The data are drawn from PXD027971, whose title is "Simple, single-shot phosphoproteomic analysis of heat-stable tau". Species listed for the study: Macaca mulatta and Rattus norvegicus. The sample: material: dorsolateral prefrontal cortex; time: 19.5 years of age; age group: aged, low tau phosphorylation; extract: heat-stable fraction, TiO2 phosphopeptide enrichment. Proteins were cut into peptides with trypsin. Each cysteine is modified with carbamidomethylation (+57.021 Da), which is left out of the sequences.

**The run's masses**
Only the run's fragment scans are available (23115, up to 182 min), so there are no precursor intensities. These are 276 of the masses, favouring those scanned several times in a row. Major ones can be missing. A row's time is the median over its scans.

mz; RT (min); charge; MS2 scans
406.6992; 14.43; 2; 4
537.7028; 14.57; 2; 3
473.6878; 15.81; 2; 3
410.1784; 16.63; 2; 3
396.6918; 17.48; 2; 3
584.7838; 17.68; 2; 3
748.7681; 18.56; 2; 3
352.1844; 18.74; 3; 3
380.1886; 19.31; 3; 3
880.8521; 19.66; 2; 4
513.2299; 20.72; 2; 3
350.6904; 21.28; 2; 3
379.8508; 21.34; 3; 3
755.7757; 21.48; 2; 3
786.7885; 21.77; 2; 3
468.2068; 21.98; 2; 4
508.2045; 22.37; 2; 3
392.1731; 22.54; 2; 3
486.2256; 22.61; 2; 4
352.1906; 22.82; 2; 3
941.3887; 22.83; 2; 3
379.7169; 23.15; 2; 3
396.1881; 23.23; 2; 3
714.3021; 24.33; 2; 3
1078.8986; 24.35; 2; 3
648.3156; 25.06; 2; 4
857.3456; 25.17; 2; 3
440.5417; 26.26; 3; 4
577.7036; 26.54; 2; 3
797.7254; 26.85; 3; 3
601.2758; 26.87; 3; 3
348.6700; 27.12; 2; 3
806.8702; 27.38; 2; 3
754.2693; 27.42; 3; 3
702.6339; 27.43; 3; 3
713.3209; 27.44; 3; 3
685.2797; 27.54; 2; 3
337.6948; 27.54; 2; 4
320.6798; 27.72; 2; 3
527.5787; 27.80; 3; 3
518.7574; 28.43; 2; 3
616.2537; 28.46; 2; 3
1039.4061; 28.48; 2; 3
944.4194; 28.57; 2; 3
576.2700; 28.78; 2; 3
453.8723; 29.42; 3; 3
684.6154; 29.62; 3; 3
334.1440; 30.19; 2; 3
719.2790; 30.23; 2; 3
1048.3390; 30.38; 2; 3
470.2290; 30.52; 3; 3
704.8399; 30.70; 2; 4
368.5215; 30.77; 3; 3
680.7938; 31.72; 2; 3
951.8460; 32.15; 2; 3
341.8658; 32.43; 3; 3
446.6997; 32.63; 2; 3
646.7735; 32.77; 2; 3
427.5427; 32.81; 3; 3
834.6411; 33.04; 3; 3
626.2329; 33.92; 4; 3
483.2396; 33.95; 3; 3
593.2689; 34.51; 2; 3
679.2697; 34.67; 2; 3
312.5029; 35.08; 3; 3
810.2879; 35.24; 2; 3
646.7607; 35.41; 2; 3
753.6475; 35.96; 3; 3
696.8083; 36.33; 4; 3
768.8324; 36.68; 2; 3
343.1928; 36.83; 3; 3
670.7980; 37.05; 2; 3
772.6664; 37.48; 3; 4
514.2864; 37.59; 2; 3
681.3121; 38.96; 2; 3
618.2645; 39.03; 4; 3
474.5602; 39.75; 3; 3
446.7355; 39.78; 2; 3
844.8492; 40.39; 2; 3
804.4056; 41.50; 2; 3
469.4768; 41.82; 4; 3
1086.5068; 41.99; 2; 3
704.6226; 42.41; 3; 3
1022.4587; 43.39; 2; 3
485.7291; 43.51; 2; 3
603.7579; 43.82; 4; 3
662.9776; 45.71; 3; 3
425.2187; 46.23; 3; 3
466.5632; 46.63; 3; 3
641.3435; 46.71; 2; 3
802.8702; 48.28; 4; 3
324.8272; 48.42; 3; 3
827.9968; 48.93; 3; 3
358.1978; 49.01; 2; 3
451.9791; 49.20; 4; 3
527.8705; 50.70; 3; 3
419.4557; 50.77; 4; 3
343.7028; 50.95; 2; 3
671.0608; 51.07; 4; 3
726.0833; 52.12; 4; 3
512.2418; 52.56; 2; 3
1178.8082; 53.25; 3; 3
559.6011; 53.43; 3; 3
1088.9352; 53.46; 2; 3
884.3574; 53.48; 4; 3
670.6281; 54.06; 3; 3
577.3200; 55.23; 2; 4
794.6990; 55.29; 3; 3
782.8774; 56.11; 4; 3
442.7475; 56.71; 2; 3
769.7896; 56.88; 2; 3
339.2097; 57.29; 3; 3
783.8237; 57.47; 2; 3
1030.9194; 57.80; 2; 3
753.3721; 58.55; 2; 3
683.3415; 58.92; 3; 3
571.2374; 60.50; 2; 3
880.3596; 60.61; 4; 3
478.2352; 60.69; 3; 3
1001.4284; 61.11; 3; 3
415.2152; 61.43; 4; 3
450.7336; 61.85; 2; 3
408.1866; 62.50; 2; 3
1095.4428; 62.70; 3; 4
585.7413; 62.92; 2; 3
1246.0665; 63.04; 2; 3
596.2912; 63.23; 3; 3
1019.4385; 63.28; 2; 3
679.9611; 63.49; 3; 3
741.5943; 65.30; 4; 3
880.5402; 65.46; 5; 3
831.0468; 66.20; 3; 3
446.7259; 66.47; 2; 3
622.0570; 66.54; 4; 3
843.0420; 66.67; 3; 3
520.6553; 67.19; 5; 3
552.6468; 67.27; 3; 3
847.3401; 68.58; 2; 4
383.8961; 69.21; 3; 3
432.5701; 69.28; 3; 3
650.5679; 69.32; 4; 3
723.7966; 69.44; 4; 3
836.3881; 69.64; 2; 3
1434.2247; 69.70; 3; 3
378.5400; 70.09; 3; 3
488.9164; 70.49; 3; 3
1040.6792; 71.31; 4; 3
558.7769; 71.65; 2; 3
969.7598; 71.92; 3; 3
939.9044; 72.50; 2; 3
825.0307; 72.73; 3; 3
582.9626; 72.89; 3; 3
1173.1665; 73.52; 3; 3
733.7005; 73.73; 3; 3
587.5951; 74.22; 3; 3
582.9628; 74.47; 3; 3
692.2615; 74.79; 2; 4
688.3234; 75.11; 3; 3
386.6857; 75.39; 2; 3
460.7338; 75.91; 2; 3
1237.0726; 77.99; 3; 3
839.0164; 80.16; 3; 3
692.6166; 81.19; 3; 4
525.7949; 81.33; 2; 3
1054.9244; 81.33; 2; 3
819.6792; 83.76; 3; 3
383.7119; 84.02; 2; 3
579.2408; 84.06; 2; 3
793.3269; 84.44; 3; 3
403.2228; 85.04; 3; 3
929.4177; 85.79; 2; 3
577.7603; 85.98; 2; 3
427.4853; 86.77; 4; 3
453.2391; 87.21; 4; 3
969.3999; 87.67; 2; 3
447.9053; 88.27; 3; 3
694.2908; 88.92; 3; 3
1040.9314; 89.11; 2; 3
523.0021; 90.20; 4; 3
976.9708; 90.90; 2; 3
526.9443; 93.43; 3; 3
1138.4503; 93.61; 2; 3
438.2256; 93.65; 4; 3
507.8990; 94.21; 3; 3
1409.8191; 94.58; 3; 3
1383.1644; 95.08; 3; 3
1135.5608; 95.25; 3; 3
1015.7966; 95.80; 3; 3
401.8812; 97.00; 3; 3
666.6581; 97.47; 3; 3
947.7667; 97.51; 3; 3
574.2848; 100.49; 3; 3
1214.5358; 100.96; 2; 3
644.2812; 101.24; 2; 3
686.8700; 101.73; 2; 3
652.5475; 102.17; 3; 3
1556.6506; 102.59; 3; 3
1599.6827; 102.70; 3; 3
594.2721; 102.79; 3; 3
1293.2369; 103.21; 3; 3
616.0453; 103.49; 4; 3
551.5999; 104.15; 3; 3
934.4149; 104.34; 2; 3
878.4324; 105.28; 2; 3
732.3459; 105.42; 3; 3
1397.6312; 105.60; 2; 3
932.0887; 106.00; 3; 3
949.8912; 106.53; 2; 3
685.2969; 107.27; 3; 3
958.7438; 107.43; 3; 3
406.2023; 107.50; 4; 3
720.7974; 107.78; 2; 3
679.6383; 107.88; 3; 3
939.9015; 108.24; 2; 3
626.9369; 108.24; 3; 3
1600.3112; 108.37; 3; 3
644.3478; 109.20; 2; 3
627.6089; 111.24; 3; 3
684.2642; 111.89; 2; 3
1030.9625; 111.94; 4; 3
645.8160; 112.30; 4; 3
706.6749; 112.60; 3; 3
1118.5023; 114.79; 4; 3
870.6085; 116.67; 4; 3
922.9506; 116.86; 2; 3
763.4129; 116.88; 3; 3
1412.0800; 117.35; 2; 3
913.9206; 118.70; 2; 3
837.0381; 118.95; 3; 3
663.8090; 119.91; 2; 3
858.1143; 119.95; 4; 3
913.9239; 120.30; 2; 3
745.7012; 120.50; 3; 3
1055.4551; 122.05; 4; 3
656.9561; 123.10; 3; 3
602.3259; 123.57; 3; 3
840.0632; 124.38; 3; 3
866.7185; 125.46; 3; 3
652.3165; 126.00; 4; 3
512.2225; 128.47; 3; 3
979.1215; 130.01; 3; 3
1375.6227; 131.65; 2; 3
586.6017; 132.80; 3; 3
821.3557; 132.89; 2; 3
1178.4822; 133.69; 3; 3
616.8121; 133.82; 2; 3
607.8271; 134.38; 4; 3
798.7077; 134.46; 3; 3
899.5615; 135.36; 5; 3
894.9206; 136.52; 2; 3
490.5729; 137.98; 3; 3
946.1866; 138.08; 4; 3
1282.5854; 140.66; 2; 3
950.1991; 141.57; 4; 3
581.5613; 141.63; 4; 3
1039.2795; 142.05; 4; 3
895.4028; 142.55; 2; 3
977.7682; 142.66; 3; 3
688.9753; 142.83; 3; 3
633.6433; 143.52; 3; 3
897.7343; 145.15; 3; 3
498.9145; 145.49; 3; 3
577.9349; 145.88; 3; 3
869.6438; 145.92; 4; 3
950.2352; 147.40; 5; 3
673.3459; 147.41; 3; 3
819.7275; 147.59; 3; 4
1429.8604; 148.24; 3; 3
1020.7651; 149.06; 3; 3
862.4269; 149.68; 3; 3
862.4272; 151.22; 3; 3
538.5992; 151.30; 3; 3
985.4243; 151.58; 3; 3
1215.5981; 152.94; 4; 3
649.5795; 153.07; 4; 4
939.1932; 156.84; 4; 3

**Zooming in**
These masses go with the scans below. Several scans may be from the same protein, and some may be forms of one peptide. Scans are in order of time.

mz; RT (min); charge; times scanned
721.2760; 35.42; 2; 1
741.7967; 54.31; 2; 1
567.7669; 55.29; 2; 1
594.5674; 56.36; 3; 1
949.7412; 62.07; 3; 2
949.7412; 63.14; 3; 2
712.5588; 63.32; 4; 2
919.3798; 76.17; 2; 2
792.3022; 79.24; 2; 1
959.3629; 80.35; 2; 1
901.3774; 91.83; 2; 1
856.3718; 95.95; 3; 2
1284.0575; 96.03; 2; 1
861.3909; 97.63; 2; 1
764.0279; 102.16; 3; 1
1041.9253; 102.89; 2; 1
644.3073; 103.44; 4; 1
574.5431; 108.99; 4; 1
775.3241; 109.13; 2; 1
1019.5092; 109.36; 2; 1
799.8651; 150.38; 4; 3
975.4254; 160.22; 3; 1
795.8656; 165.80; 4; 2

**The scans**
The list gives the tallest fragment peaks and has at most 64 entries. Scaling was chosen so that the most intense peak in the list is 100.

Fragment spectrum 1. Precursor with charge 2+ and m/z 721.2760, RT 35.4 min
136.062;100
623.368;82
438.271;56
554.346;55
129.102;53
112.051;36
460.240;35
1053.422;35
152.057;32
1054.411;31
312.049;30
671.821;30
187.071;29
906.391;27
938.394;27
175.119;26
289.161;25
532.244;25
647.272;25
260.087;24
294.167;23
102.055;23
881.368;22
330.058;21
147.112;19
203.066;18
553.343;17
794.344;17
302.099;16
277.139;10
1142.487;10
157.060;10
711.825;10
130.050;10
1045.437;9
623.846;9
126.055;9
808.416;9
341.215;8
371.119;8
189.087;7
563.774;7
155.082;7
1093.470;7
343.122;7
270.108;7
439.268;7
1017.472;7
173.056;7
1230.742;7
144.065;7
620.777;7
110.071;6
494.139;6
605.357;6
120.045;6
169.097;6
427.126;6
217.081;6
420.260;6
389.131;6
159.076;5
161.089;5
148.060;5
Likeliest peptide: SDGEDGSFDQDNR
Chance of being right: 99%
Assigned peaks:
* 102.055 = imm E
* 175.119 = y1
* 203.066 = b2
* 260.087 = b3
* 289.161 = y2
* 302.099 = int(DGE)
* 371.119 = b4-H2O
* 389.131 = b4
* 532.244 = y4
* 647.272 = y5
* 794.344 = y6
* 881.368 = y7
* 938.394 = y8
* 1053.422 = y9

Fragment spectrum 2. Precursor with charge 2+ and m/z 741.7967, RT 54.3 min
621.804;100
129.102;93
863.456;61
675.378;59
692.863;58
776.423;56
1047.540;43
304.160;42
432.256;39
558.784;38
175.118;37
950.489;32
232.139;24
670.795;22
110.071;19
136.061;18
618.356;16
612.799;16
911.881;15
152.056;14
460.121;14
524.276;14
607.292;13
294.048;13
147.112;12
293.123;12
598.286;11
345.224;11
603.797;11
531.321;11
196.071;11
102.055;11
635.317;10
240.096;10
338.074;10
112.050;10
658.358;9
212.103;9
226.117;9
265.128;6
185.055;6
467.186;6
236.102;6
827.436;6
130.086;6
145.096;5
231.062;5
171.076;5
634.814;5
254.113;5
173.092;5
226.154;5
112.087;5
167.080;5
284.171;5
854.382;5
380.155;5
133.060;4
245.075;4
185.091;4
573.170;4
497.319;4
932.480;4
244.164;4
Likeliest peptide: TS(+79.97)S(+79.97)PSSTGSVSLGR
Chance of being right: 85%
Close rivals: T(+79.97)SS(+79.97)PSSTGSVSLGR (confidence 10%)
Positional isomers that this scan does not fully resolve.
Assigned peaks under the best match:
* 112.087 = imm R-NH3
* 167.080 = int(PS-H2O)
* 171.076 = b2-H3PO4
* 175.118 = y1
* 185.091 = int(PS)
* 232.139 = y2
* 338.074 = b3-H3PO4
* 345.224 = y3
* 432.256 = y4
* 524.276 = y11++
* 531.321 = y5
* 558.784 = y12-H3PO4++
* 618.356 = y6
* 675.378 = y7
* 776.423 = y8
* 863.456 = y9
* 932.480 = y10-H2O
* 950.489 = y10
* 1047.540 = y11

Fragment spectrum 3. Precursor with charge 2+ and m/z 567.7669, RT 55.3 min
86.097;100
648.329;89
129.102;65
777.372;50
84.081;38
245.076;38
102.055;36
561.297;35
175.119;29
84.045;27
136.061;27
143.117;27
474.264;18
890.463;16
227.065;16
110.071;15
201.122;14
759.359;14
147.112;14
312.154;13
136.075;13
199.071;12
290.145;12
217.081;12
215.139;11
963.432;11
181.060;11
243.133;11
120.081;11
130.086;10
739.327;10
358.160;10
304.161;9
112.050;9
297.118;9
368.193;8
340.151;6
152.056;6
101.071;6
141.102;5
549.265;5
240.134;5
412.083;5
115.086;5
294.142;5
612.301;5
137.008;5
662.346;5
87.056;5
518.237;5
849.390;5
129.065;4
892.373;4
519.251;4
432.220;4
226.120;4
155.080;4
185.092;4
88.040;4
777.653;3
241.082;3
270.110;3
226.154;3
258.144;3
Likeliest peptide: EDLESSGLQ(+0.98)R
Chance of being right: 99%
Assigned peaks:
* 84.045 = imm E-H2O
* 86.097 = imm L/I
* 88.040 = imm D
* 102.055 = a1
* 175.119 = y1
* 215.139 = int(LE-CO)
* 217.081 = a2
* 227.065 = b2-H2O
* 240.134 = int(SGL-H2O)
* 243.133 = int(LE)
* 245.076 = b2
* 258.144 = int(SGL)
* 304.161 = y2
* 340.151 = b3-H2O
* 358.160 = b3
* 474.264 = y4
* 561.297 = y5
* 648.329 = y6
* 759.359 = y7-H2O
* 777.372 = y7
* 890.463 = y8

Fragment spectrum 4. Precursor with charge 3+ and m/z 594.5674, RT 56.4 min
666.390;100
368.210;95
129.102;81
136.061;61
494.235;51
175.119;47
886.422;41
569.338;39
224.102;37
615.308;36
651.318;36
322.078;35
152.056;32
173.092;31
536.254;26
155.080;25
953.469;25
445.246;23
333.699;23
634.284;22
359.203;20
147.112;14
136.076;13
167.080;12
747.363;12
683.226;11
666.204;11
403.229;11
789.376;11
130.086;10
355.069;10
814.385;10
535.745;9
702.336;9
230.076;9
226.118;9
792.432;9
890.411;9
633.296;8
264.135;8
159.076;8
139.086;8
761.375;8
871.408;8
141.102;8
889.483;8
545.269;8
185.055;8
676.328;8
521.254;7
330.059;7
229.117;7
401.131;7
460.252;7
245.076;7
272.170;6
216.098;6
Likeliest peptide: SS(+79.97)DEENGPPSSPDLDR
Chance of being right: 45%
Close rivals: S(+79.97)SDEENGPPSSPDLDR (confidence 45%)
Positional isomers that this scan does not fully resolve.
Assigned peaks under the best match:
* 175.119 = y1
* 401.131 = b4-H3PO4
* 403.229 = y3
* 615.308 = y5
* 633.296 = y12-H2O++
* 702.336 = y6
* 789.376 = y7
* 886.422 = y8

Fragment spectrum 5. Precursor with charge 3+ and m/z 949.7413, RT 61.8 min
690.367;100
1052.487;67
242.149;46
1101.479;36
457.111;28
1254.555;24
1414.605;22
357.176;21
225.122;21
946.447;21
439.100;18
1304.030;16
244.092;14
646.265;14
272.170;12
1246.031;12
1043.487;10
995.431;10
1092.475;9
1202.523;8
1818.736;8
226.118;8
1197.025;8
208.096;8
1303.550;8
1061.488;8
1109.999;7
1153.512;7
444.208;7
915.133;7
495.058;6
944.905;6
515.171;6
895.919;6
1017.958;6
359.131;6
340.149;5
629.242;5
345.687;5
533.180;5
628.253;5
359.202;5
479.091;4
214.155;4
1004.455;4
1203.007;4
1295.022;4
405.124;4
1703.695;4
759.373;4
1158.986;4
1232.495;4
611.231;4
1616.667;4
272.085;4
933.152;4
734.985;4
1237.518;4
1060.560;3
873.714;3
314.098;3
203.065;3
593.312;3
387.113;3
Likeliest peptide: LQDSSDPDTGSEEEGSSRLS(+79.97)PPHSPR
Chance of being right: 70%
Close rivals: LQDSSDPDTGSEEEGSS(+79.97)RLSPPHSPR (confidence 10%); LQDSSDPDTGSEEEGS(+79.97)SRLSPPHSPR (confidence 5%)
Positional isomers that this scan does not fully resolve.
Assigned peaks under the best match:
* 203.065 = int(DS)
* 214.155 = a2
* 225.122 = b2-NH3
* 242.149 = b2
* 244.092 = int(QD)
* 272.170 = y2
* 340.149 = b3-NH3
* 345.687 = y6++
* 357.176 = b3
* 359.202 = y3
* 405.124 = int(DSSD)
* 444.208 = b4
* 593.312 = y5
* 628.253 = b6-H2O
* 629.242 = b6-NH3
* 646.265 = b6
* 690.367 = y6
* 759.373 = y14-H3PO4++
* 895.919 = y17-H3PO4++
* 944.905 = y17++
* 946.447 = y18-H3PO4++
* 995.431 = y18++
* 1052.487 = y20-H3PO4++
* 1092.475 = y20-H2O++
* 1101.479 = y20++
* 1109.999 = y21-H3PO4++
* 1153.512 = y22-H3PO4++
* 1158.986 = y21++
* 1197.025 = y23-H3PO4++
* 1232.495 = b12
* 1237.518 = y23-NH3++
* 1246.031 = y23++
* 1254.555 = y24-H3PO4++
* 1295.022 = y24-NH3++

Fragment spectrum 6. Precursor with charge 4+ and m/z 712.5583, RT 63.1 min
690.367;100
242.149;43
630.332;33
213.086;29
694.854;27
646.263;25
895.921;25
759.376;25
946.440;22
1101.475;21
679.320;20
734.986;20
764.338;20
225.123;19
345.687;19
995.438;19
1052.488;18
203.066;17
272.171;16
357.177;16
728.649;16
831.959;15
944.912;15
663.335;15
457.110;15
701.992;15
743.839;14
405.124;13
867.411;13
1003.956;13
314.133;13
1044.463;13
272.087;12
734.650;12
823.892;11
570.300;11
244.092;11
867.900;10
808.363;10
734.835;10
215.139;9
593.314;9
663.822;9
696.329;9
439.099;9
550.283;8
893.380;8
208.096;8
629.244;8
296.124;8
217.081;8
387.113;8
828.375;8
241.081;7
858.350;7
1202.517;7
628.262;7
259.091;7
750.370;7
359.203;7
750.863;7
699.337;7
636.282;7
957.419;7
Likeliest peptide: LQDSSDPDTGSEEEGSS(+79.97)RLSPPHSPR
Chance of being right: 45%
Close rivals: LQDSSDPDTGSEEEGS(+79.97)SRLSPPHSPR (confidence 30%); LQDSSDPDTGSEEEGSSRLS(+79.97)PPHSPR (confidence 20%)
Positional isomers that this scan does not fully resolve.
Assigned peaks under the best match:
* 203.066 = int(DS)
* 213.086 = int(DP)
* 217.081 = int(DT)
* 225.123 = b2-NH3
* 241.081 = int(EE-H2O)
* 242.149 = b2
* 244.092 = int(QD)
* 259.091 = int(EE)
* 272.171 = y2
* 296.124 = int(PDT-H2O)
* 314.133 = int(PDT)
* 345.687 = y6++
* 357.177 = b3
* 359.203 = y3
* 405.124 = int(DSSD)
* 593.314 = y5
* 628.262 = b6-H2O
* 629.244 = b6-NH3
* 630.332 = y12-H3PO4++
* 646.263 = b6
* 679.320 = y12++
* 690.367 = y6
* 694.854 = y13-H3PO4++
* 734.650 = y20+++
* 734.835 = y13-H2O++
* 734.986 = y20+++ M+1
* 743.839 = y13++
* 808.363 = y14++
* 823.892 = y15-H3PO4++
* 858.350 = b8
* 867.411 = y16-H3PO4++
* 895.921 = y17-H3PO4++
* 944.912 = y17++
* 946.440 = y18-H3PO4++
* 995.438 = y18++
* 1003.956 = y19-H3PO4++
* 1052.488 = y20-H3PO4++
* 1101.475 = y20++

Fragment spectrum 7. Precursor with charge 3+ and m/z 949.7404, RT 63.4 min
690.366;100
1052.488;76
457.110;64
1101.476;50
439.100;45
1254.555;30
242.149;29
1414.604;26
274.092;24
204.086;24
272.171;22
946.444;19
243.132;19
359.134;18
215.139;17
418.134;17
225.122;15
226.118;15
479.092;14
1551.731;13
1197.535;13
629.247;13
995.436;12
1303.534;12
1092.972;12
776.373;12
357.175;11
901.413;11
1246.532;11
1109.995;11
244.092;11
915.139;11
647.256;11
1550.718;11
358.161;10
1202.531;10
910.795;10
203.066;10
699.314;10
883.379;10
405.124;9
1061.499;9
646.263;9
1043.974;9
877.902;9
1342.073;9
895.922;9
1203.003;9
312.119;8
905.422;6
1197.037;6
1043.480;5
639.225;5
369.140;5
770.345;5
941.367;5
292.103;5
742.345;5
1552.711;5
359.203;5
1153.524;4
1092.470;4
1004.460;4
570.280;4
Likeliest peptide: LQDSSDPDTGSEEEGSSRLS(+79.97)PPHSPR
Chance of being right: 65%
Close rivals: LQDSSDPDTGSEEEGSS(+79.97)RLSPPHSPR (confidence 10%); LQDSSDPDTGSEEEGS(+79.97)SRLSPPHSPR (confidence 10%); LQDSSDPDTGS(+79.97)EEEGSSRLSPPHSPR (confidence 10%)
Positional isomers that this scan does not fully resolve.
Assigned peaks under the best match:
* 203.066 = int(DS)
* 225.122 = b2-NH3
* 242.149 = b2
* 244.092 = int(QD)
* 272.171 = y2
* 357.175 = b3
* 359.203 = y3
* 405.124 = int(DSSD)
* 646.263 = b6
* 690.366 = y6
* 895.922 = y17-H3PO4++
* 946.444 = y18-H3PO4++
* 995.436 = y18++
* 1052.488 = y20-H3PO4++
* 1092.470 = y20-H2O++
* 1101.476 = y20++
* 1109.995 = y21-H3PO4++
* 1153.524 = y22-H3PO4++
* 1197.037 = y23-H3PO4++
* 1197.535 = y23-H3PO4++ M+1
* 1254.555 = y24-H3PO4++
* 1303.534 = y24++

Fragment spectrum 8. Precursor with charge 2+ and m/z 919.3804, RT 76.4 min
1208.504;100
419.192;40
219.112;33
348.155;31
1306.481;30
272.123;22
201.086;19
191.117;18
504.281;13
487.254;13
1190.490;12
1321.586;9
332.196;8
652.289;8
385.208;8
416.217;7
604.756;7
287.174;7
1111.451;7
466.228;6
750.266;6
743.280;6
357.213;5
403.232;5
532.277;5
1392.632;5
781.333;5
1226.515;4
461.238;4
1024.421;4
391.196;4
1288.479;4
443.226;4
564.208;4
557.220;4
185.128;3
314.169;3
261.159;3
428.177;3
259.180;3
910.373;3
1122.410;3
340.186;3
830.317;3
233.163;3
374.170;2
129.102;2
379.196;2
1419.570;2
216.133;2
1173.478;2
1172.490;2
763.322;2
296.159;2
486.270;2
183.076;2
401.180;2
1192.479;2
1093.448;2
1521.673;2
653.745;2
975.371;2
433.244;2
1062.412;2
Likeliest peptide: FAEALPSNEEGESYS(+79.97)K
Chance of being right: 85%
Close rivals: FAEALPSNEEGES(+79.97)YSK (confidence 15%)
Positional isomers that this scan does not fully resolve.
Assigned peaks under the best match:
* 129.102 = y1-H2O
* 183.076 = int(AE-H2O)
* 185.128 = int(AL)
* 191.117 = a2
* 201.086 = int(AE)
* 216.133 = y2-H3PO4
* 219.112 = b2
* 272.123 = int(AEA)
* 296.159 = int(EAL-H2O)
* 314.169 = int(EAL)
* 348.155 = b3
* 379.196 = y3-H3PO4
* 385.208 = int(AEAL)
* 391.196 = a4
* 401.180 = b4-H2O
* 419.192 = b4
* 428.177 = int(PSNE)
* 466.228 = y4-H3PO4
* 504.281 = a5
* 532.277 = b5
* 557.220 = int(PSNEE)
* 564.208 = y4
* 604.756 = y11-H3PO4++
* 652.289 = y6-H3PO4
* 653.745 = y11++
* 750.266 = y6
* 781.333 = y7-H3PO4
* 910.373 = prec-H2O++
* 1024.421 = y9-H3PO4
* 1111.451 = y10-H3PO4
* 1122.410 = y9
* 1208.504 = y11-H3PO4
* 1288.479 = y11-H2O
* 1306.481 = y11
* 1321.586 = y12-H3PO4
* 1392.632 = y13-H3PO4
* 1419.570 = y12
* 1521.673 = y14-H3PO4

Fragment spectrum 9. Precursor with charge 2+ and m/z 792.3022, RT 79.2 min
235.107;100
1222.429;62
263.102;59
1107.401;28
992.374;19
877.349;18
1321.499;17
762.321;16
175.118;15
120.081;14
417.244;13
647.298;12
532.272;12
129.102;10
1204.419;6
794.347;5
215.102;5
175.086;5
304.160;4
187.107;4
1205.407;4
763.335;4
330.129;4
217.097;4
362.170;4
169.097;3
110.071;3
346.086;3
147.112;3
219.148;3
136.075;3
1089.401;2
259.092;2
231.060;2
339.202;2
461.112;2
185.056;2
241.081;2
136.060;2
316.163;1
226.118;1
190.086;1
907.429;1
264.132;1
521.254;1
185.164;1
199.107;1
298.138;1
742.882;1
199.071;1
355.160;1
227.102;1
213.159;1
Likeliest peptide: DFVDDDDDDDLER
Chance of being right: 99%
Assigned peaks:
* 120.081 = imm F
* 175.118 = y1
* 187.107 = int(VD-CO)
* 215.102 = int(VD)
* 231.060 = int(DD)
* 235.107 = a2
* 263.102 = b2
* 304.160 = y2
* 330.129 = int(VDD)
* 346.086 = int(DDD)
* 362.170 = b3
* 417.244 = y3
* 461.112 = int(DDDD)
* 532.272 = y4
* 647.298 = y5
* 762.321 = y6
* 877.349 = y7
* 992.374 = y8
* 1089.401 = y9-H2O
* 1107.401 = y9
* 1204.419 = y10-H2O
* 1205.407 = y10-NH3
* 1222.429 = y10
* 1321.499 = y11

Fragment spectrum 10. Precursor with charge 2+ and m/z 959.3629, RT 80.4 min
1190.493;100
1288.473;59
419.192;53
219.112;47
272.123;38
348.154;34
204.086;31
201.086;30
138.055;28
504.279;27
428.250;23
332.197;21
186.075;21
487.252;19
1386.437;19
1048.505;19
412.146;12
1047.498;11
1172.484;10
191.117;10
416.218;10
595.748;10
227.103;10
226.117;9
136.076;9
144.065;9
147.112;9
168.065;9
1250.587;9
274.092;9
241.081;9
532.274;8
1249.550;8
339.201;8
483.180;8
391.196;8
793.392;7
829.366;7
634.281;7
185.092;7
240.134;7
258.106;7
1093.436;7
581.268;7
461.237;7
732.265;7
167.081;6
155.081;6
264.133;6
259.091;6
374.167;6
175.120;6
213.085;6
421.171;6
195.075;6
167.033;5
Relative to scan 8, this peptide measures about 79.96 Da heavier. Recurring here: that scan's b2, b3, b4 and b5. Shifted by that mass: that scan's y11 to 1386.437.
Likeliest peptide: FAEALPSNEEGES(+79.97)YS(+79.97)K
Chance of being right: 65%
Close rivals: FAEALPSNEEGESY(+79.97)S(+79.97)K (confidence 10%); FAEALPSNEEGES(+79.97)Y(+79.97)SK (confidence 10%); FAEALPS(+79.97)NEEGESYS(+79.97)K (confidence 5%)
Positional isomers that this scan does not fully resolve.
Assigned peaks under the best match:
* 136.076 = imm Y
* 147.112 = y1
* 191.117 = a2
* 219.112 = b2
* 272.123 = int(AEA)
* 348.154 = b3
* 391.196 = a4
* 419.192 = b4
* 504.279 = a5
* 532.274 = b5
* 1288.473 = y11-H3PO4
* 1386.437 = y11

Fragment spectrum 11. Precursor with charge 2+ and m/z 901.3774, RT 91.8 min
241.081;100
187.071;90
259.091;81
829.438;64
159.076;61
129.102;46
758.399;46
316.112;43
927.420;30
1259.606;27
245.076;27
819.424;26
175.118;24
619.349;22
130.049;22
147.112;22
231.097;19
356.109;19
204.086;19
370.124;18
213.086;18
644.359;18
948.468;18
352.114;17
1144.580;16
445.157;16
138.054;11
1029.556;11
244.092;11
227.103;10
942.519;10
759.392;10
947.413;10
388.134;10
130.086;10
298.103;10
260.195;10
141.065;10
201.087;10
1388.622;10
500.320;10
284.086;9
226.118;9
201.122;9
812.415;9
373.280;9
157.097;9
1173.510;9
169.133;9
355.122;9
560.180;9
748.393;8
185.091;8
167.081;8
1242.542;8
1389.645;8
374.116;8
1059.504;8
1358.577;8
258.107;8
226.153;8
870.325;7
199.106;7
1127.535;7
Likeliest peptide: DAEEDDSLANSS(+79.97)DLLK
Chance of being right: 45%
Close rivals: DAEEDDSLANS(+79.97)SDLLK (confidence 45%)
Positional isomers that this scan does not fully resolve.
Assigned peaks under the best match:
* 129.102 = y1-H2O
* 130.086 = y1-NH3
* 147.112 = y1
* 159.076 = a2
* 187.071 = b2
* 201.087 = int(AE)
* 201.122 = int(SL)
* 231.097 = int(EE-CO)
* 241.081 = int(EE-H2O)
* 245.076 = int(ED)
* 259.091 = int(EE)
* 260.195 = y2
* 298.103 = b3-H2O
* 316.112 = b3
* 356.109 = int(EED-H2O)
* 373.280 = y3
* 374.116 = int(EED)
* 445.157 = b4
* 560.180 = b5
* 644.359 = y6-H3PO4
* 758.399 = y7-H3PO4
* 829.438 = y8-H3PO4
* 927.420 = y8
* 942.519 = y9-H3PO4
* 1029.556 = y10-H3PO4
* 1127.535 = y10
* 1144.580 = y11-H3PO4
* 1242.542 = y11
* 1259.606 = y12-H3PO4

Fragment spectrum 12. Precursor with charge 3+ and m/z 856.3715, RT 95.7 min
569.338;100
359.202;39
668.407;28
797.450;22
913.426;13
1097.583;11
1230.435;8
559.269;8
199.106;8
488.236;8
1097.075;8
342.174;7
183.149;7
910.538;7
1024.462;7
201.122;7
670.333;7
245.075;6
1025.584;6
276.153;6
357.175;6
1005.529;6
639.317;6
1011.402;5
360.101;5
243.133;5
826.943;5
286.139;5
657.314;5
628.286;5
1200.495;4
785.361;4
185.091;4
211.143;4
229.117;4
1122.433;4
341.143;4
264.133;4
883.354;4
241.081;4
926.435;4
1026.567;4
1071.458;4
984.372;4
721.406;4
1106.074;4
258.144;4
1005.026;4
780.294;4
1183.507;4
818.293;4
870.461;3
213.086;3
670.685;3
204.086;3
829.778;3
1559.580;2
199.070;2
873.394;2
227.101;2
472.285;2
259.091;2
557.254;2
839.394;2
Likeliest peptide: VADAKGDSES(+79.97)EEDEDLEVPIPSR
Chance of being right: 90%
Close rivals: VADAKGDS(+79.97)ESEEDEDLEVPIPSR (confidence 5%)
Positional isomers that this scan does not fully resolve.
Assigned peaks under the best match:
* 183.149 = int(PI-CO)
* 185.091 = int(PS)
* 201.122 = int(DL-CO)
* 211.143 = int(PI)
* 229.117 = int(DL)
* 241.081 = int(EE-H2O)
* 243.133 = int(LE)
* 245.075 = int(ED)
* 258.144 = a3
* 259.091 = int(EE)
* 286.139 = b3
* 342.174 = y3-NH3
* 357.175 = b4
* 359.202 = y3
* 360.101 = int(DED)
* 472.285 = y4
* 569.338 = y5
* 657.314 = b7
* 668.407 = y6
* 780.294 = b15-H3PO4++
* 797.450 = y7
* 873.394 = b9
* 910.538 = y8
* 1071.458 = b11-H3PO4
* 1200.495 = b12-H3PO4
* 1559.580 = b15-H3PO4

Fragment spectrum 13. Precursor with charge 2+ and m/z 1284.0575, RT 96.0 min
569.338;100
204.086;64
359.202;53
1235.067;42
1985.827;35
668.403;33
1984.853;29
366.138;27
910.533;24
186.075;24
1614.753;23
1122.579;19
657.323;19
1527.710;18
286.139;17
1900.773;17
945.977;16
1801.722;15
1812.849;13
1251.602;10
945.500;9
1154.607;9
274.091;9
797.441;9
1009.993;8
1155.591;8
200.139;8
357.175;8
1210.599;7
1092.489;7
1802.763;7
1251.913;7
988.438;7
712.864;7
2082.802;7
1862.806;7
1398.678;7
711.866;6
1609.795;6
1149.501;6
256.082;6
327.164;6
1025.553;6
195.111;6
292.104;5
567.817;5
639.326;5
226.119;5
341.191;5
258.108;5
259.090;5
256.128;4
Same neutral mass as scan 12, at another charge and at about the same time. A modification may sit on another residue here, which would move the fragments between the two sites. Recurring here: scan 12's b3, b4, b7, y3, y5, y6, y7 and y8.
Likeliest peptide: VADAKGDS(+79.97)ESEEDEDLEVPIPSR
Chance of being right: 90%
Close rivals: VADAKGDSES(+79.97)EEDEDLEVPIPSR (confidence 10%)
Positional isomers that this scan does not fully resolve.
Assigned peaks under the best match:
* 200.139 = int(AK)
* 258.108 = int(ADA)
* 259.090 = int(EE)
* 286.139 = b3
* 341.191 = y3-H2O
* 357.175 = b4
* 359.202 = y3
* 569.338 = y5
* 657.323 = b7
* 668.403 = y6
* 797.441 = y7
* 910.533 = y8
* 1025.553 = y9
* 1092.489 = y20-H3PO4++
* 1154.607 = y10
* 1235.067 = prec-H3PO4++
* 1251.602 = y11-H2O
* 1398.678 = y12
* 1527.710 = y13
* 1614.753 = y14
* 1801.722 = b17-H3PO4
* 1812.849 = y16-H3PO4
* 1900.773 = b18-H3PO4
* 1984.853 = y18-H3PO4
* 2082.802 = y18

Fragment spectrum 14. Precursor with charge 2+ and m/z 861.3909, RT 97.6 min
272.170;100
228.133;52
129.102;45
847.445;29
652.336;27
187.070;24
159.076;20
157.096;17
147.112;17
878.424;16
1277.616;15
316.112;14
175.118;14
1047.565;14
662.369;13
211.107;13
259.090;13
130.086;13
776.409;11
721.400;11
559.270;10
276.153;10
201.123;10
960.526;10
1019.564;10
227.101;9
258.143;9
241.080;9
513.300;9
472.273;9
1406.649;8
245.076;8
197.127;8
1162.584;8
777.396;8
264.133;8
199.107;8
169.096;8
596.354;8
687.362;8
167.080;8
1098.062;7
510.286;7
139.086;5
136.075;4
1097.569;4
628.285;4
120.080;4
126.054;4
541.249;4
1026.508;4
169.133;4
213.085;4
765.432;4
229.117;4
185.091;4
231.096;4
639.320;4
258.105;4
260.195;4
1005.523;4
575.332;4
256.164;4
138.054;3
Likeliest peptide: DAEEDDSLANSSDLLK
Chance of being right: 99%
Assigned peaks:
* 129.102 = y1-H2O
* 130.086 = y1-NH3
* 147.112 = y1
* 159.076 = a2
* 187.070 = b2
* 260.195 = y2
* 316.112 = b3
* 575.332 = y5
* 639.320 = y12++
* 662.369 = y6
* 776.409 = y7
* 847.445 = y8
* 960.526 = y9
* 1047.565 = y10
* 1162.584 = y11
* 1277.616 = y12
* 1406.649 = y13

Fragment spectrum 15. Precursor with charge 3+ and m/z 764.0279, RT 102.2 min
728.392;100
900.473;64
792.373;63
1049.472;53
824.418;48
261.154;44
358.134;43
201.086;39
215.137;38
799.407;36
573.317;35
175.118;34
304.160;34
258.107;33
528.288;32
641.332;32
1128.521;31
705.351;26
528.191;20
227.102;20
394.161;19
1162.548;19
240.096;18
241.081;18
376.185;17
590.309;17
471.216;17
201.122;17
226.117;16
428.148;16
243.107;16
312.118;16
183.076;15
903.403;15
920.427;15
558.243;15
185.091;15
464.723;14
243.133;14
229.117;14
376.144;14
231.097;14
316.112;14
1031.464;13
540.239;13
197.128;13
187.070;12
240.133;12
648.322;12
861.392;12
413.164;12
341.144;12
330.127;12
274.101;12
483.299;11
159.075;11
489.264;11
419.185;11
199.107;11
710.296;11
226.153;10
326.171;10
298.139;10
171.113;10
Likeliest peptide: NQDLSLQEAEIEQSDTLDNK
Chance of being right: 99%
Assigned peaks:
* 243.107 = b2
* 261.154 = y2
* 312.118 = int(EAE-H2O)
* 330.127 = int(EAE)
* 358.134 = b3
* 376.185 = y3
* 471.216 = b4
* 489.264 = y4
* 540.239 = b5-H2O
* 558.243 = b5
* 590.309 = y5
* 705.351 = y6
* 792.373 = y7
* 903.403 = y8-NH3
* 920.427 = y8
* 1031.464 = y9-H2O
* 1049.472 = y9
* 1128.521 = b10
* 1162.548 = y10

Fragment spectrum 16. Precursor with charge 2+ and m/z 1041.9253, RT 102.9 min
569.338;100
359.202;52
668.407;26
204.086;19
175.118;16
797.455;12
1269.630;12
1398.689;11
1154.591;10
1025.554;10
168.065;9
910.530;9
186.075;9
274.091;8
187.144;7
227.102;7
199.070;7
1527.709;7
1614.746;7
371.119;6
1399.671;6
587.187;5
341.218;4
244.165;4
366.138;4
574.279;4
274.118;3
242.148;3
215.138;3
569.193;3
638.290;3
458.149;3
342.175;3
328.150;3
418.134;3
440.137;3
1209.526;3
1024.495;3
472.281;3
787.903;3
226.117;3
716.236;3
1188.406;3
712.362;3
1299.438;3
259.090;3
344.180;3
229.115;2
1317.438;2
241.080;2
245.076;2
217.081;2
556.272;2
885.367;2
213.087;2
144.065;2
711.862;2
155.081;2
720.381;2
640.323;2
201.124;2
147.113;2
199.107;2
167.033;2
Against scan 12, this peptide measures about 484.26 Da lighter. The peaks in common include scan 12's y3, y4, y5, y6, y7 and y8.
Likeliest peptide: GDS(+79.97)ESEEDEDLEVPIPSR
Chance of being right: 90%
Close rivals: GDSES(+79.97)EEDEDLEVPIPSR (confidence 5%)
Positional isomers that this scan does not fully resolve.
Assigned peaks under the best match:
* 175.118 = y1
* 199.070 = int(ES-H2O)
* 201.124 = int(DL-CO)
* 217.081 = int(ES)
* 229.115 = int(DL)
* 241.080 = int(EE-H2O)
* 245.076 = int(ED)
* 259.090 = int(EE)
* 342.175 = y3-NH3
* 359.202 = y3
* 371.119 = b4-H3PO4
* 458.149 = b5-H3PO4
* 472.281 = y4
* 569.338 = y5
* 587.187 = b6-H3PO4
* 668.407 = y6
* 716.236 = b7-H3PO4
* 797.455 = y7
* 910.530 = y8
* 1025.554 = y9
* 1154.591 = y10
* 1188.406 = b11-H3PO4
* 1269.630 = y11
* 1317.438 = b12-H3PO4
* 1398.689 = y12
* 1527.709 = y13
* 1614.746 = y14

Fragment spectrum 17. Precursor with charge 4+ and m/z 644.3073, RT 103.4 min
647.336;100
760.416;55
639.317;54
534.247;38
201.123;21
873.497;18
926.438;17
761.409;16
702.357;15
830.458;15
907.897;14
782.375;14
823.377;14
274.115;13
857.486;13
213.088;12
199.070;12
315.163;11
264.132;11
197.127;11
Likeliest peptide: AKDPPRS(+79.97)PPDSESEQLLLETER
Chance of being right: 40%
Close rivals: AKDPPRSPPDSES(+79.97)EQLLLETER (confidence 10%); AKDPPRSPPDS(+79.97)ESEQLLLETER (confidence 10%)
Positional isomers that this scan does not fully resolve.
Assigned peaks under the best match:
* 213.088 = int(DP)
* 315.163 = b3
* 534.247 = y4
* 647.336 = y5
* 760.416 = y6
* 873.497 = y7
* 907.897 = b16++

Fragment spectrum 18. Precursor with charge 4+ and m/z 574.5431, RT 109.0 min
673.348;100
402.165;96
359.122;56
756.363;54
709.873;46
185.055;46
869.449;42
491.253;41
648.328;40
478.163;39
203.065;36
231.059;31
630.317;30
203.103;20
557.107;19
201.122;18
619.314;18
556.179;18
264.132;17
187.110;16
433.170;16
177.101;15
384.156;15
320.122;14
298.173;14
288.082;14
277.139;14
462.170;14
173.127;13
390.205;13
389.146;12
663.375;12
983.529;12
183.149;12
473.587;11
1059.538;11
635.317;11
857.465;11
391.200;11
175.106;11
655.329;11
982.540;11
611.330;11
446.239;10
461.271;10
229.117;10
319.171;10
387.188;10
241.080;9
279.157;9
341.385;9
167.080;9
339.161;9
Likeliest peptide: TTSPPLS(+79.97)IPTTHLIHQTAGSR
Chance of being right: 55%
Close rivals: TTS(+79.97)PPLSIPTTHLIHQTAGSR (confidence 35%)
Positional isomers that this scan does not fully resolve.
Assigned peaks under the best match:
* 175.106 = a2
* 203.103 = b2
* 319.171 = y3
* 387.188 = b4
* 390.205 = y4
* 473.587 = y13+++
* 491.253 = y5
* 619.314 = y6
* 709.873 = y13++
* 756.363 = y7
* 857.465 = y16-H3PO4++
* 869.449 = y8
* 982.540 = y9

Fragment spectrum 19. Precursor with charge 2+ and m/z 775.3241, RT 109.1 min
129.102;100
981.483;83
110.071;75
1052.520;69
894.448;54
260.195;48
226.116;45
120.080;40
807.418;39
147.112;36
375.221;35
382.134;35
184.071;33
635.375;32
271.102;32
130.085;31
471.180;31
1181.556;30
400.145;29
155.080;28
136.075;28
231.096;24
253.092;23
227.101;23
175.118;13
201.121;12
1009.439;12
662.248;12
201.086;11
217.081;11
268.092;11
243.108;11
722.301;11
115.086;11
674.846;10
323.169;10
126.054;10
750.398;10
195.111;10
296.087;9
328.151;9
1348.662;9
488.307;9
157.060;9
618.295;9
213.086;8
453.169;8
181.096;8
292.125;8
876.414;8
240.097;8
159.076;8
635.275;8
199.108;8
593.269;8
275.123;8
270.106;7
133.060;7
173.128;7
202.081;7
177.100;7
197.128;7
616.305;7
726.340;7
Likeliest peptide: NSS(+79.97)EASSGDFLDLK
Chance of being right: 50%
Close rivals: NS(+79.97)SEASSGDFLDLK (confidence 45%)
Positional isomers that this scan does not fully resolve.
Assigned peaks under the best match:
* 120.080 = imm F
* 129.102 = y1-H2O
* 130.085 = y1-NH3
* 147.112 = y1
* 159.076 = int(AS)
* 184.071 = b2-H2O
* 201.086 = int(EA)
* 202.081 = b2
* 260.195 = y2
* 271.102 = b3-H3PO4
* 375.221 = y3
* 400.145 = b4-H3PO4
* 471.180 = b5-H3PO4
* 488.307 = y4
* 635.375 = y5
* 726.340 = prec-H3PO4++
* 750.398 = y6
* 807.418 = y7
* 894.448 = y8
* 981.483 = y9
* 1052.520 = y10
* 1181.556 = y11

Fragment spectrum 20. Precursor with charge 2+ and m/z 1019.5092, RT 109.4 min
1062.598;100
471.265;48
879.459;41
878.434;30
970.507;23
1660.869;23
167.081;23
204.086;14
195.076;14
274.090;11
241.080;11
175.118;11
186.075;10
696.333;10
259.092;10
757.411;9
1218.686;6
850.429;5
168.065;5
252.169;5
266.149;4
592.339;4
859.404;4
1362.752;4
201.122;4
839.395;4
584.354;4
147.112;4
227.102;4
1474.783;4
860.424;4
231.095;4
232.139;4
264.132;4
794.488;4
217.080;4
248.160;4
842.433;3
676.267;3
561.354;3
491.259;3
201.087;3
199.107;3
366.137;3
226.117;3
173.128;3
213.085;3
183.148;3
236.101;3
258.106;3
Likeliest peptide: LS(+79.97)PPGGSGSGVPGGGPLLPAAGR
Chance of being right: 98%
Assigned peaks:
* 175.118 = y1
* 232.139 = y2
* 471.265 = y5
* 491.259 = b6-H3PO4
* 584.354 = y6
* 676.267 = b7
* 794.488 = y8
* 878.434 = b11-H3PO4
* 879.459 = y21++
* 970.507 = prec-H3PO4++
* 1062.598 = y12
* 1218.686 = y14
* 1362.752 = y16
* 1660.869 = y20

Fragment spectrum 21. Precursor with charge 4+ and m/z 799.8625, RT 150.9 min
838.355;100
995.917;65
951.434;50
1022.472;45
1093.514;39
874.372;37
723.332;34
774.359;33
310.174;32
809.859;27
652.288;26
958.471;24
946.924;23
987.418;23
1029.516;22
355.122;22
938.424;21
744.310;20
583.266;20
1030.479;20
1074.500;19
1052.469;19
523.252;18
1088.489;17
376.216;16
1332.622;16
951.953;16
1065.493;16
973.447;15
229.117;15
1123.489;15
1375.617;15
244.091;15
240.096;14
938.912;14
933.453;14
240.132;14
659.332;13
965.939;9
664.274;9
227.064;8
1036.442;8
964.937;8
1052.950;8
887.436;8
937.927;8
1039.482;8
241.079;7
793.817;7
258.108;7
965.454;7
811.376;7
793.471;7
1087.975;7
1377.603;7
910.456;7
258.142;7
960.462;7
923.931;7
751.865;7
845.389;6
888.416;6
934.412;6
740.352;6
Likeliest peptide: KKSEPSS(+79.97)PDHGSSTIEQDLAALDAEM(+15.99)TQK
Chance of being right: 50%
Close rivals: KKS(+79.97)EPSSPDHGSSTIEQDLAALDAEM(+15.99)TQK (confidence 20%); KKSEPS(+79.97)SPDHGSSTIEQDLAALDAEM(+15.99)TQK (confidence 15%)
Positional isomers that this scan does not fully resolve.
Assigned peaks under the best match:
* 229.117 = int(DL)
* 240.096 = int(EQ-H2O)
* 244.091 = int(QD)
* 258.108 = int(EQ)
* 258.142 = y2-NH3
* 376.216 = y3
* 523.252 = y4
* 583.266 = b16+++
* 652.288 = y5
* 659.332 = y6-CH4SO
* 664.274 = b18+++
* 723.332 = y6
* 744.310 = b14-H2O++
* 774.359 = y7-CH4SO
* 809.859 = b15++
* 838.355 = y7
* 874.372 = b16++
* 887.436 = y8-CH4SO
* 888.416 = y16-NH3++
* 934.412 = y8-NH3
* 938.424 = b17++
* 946.924 = b18-H3PO4++
* 951.434 = y8
* 958.471 = y9-CH4SO
* 987.418 = b18-NH3++
* 995.917 = b18++
* 1022.472 = y9
* 1029.516 = y10-CH4SO
* 1036.442 = b9
* 1052.469 = b19++
* 1074.500 = b21-H3PO4++
* 1087.975 = b20++
* 1093.514 = y10
* 1123.489 = b21++

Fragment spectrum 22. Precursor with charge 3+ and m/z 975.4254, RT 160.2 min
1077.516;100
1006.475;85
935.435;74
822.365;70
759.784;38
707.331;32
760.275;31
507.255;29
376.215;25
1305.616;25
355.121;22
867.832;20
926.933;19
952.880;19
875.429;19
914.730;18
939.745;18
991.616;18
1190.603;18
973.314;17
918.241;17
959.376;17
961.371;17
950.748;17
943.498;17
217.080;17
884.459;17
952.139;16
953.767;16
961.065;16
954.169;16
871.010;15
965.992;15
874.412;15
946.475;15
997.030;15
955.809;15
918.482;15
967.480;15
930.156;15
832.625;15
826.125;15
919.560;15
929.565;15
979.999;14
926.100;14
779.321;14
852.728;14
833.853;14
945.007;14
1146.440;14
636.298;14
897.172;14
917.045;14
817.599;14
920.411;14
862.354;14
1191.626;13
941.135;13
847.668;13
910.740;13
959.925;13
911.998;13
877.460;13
Likeliest peptide: SEPSS(+79.97)PDHGSSTIEQDLAALDAEMTQK
Chance of being right: 45%
Close rivals: SEPS(+79.97)SPDHGSSTIEQDLAALDAEMTQK (confidence 15%); SEPSSPDHGSS(+79.97)TIEQDLAALDAEMTQK (confidence 10%); SEPSSPDHGS(+79.97)STIEQDLAALDAEMTQK (confidence 10%)
Positional isomers that this scan does not fully resolve.
Assigned peaks under the best match:
* 217.080 = b2
* 376.215 = y3
* 507.255 = y4
* 636.298 = y5
* 707.331 = y6
* 822.365 = y7
* 867.832 = b16++
* 935.435 = y8
* 1006.475 = y9
* 1077.516 = y10
* 1190.603 = y11
* 1305.616 = y12

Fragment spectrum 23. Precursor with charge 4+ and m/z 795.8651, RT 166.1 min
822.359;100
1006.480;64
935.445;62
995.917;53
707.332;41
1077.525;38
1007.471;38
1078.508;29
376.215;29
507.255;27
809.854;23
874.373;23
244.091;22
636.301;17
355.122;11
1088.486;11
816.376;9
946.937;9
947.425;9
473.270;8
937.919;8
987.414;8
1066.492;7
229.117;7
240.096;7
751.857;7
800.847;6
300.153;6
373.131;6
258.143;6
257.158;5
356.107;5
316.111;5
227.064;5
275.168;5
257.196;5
Likeliest peptide: KKSEPSS(+79.97)PDHGSSTIEQDLAALDAEMTQK
Chance of being right: 55%
Close rivals: KKSEPS(+79.97)SPDHGSSTIEQDLAALDAEMTQK (confidence 15%); KKSEPSSPDHGSS(+79.97)TIEQDLAALDAEMTQK (confidence 10%); KKSEPSSPDHGS(+79.97)STIEQDLAALDAEMTQK (confidence 10%)
Positional isomers that this scan does not fully resolve.
Assigned peaks under the best match:
* 229.117 = int(DL)
* 244.091 = int(QD)
* 257.158 = y2-H2O
* 257.196 = b2
* 258.143 = y2-NH3
* 275.168 = y2
* 300.153 = int(DLA)
* 316.111 = int(DAE)
* 355.122 = int(EQD-H2O)
* 373.131 = int(EQD)
* 376.215 = y3
* 473.270 = b4
* 507.255 = y4
* 636.301 = y5
* 707.332 = y6
* 800.847 = b15-H2O++
* 809.854 = b15++
* 822.359 = y7
* 874.373 = b16++
* 935.445 = y8
* 946.937 = b18-H3PO4++
* 987.414 = b18-NH3++
* 995.917 = b18++
* 1006.480 = y9
* 1077.525 = y10

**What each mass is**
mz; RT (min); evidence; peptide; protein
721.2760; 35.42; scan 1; SDGEDGSFDQDNR; ABLIM2
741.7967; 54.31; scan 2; TS(+79.97)S(+79.97)PSSTGSVSLGR (site uncertain); ABLIM2
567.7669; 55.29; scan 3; EDLESSGLQ(+0.98)R; Jupiter microtubule associated homolog 1 (G7NGP0)
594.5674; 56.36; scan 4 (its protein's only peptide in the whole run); SS(+79.97)DEENGPPSSPDLDR (site uncertain); AKT1S1 (rests on one peptide)
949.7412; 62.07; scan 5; LQDSSDPDTGSEEEGSSRLS(+79.97)PPHSPR (site uncertain); ARHGEF2
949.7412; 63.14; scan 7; LQDSSDPDTGSEEEGSSRLS(+79.97)PPHSPR (site uncertain); ARHGEF2
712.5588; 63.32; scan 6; LQDSSDPDTGSEEEGSS(+79.97)RLSPPHSPR (site uncertain); ARHGEF2
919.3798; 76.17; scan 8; FAEALPSNEEGESYS(+79.97)K (site uncertain); PENK
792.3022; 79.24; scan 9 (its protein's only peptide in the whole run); DFVDDDDDDDLER; Vipas39 (rests on one peptide)
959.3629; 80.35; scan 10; FAEALPSNEEGES(+79.97)YS(+79.97)K (site uncertain); PENK
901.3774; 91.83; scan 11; DAEEDDSLANSS(+79.97)DLLK (site uncertain); PENK
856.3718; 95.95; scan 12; VADAKGDSES(+79.97)EEDEDLEVPIPSR (site uncertain); PRKAR2A
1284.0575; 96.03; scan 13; VADAKGDS(+79.97)ESEEDEDLEVPIPSR (site uncertain); PRKAR2A
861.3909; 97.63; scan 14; DAEEDDSLANSSDLLK; PENK
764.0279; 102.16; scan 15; NQDLSLQEAEIEQSDTLDNK; ARHGAP21
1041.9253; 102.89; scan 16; GDS(+79.97)ESEEDEDLEVPIPSR (site uncertain); PRKAR2A
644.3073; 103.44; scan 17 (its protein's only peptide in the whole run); AKDPPRS(+79.97)PPDSESEQLLLETER (only a guess); PLEKHO1, if the peptide is right (rests on one peptide)
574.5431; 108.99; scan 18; TTSPPLS(+79.97)IPTTHLIHQTAGSR (site uncertain); ARHGAP21
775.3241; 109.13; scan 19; NSS(+79.97)EASSGDFLDLK (site uncertain); Jupiter microtubule associated homolog 1 (G7NGP0)
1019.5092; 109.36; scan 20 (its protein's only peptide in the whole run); LS(+79.97)PPGGSGSGVPGGGPLLPAAGR; NLGN2 (rests on one peptide)
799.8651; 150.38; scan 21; KKSEPSS(+79.97)PDHGSSTIEQDLAALDAEM(+15.99)TQK (site uncertain); PLCB1
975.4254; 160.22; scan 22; SEPSS(+79.97)PDHGSSTIEQDLAALDAEMTQK (only a guess); PLCB1, if the peptide is right
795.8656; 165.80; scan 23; KKSEPSS(+79.97)PDHGSSTIEQDLAALDAEMTQK (site uncertain); PLCB1

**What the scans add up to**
- Scans 1 and 2: 2 peptides of Actin-binding LIM protein 2 (ABLIM2, H9G0T0). These scans cover residues 373-386 and 490-502 of its 617 residues.
- Scans 3 and 19: 2 peptides of Jupiter microtubule associated homolog 1 (EGK_08971, G7NGP0). These scans cover residues 75-84 and 86-99 of its 181 residues.
- Scans 8, 10, 11 and 14: 2 peptides of Proenkephalin-A (PENK, A0A5K1TUC2). These scans cover residues 176-191 and 270-285 of its 300 residues.
- Scans 12, 13 and 16: 2 peptides of cAMP-dependent protein kinase type II-alpha regulatory subunit (PRKAR2A, F7HAK5). These scans cover residues 71-93 of its 404 residues.
- Scans 15 and 18: 2 peptides of Rho GTPase-activating protein 21 (ARHGAP21, A0A1D5RL14). These scans cover residues 317-337 and 713-732 of its 1992 residues.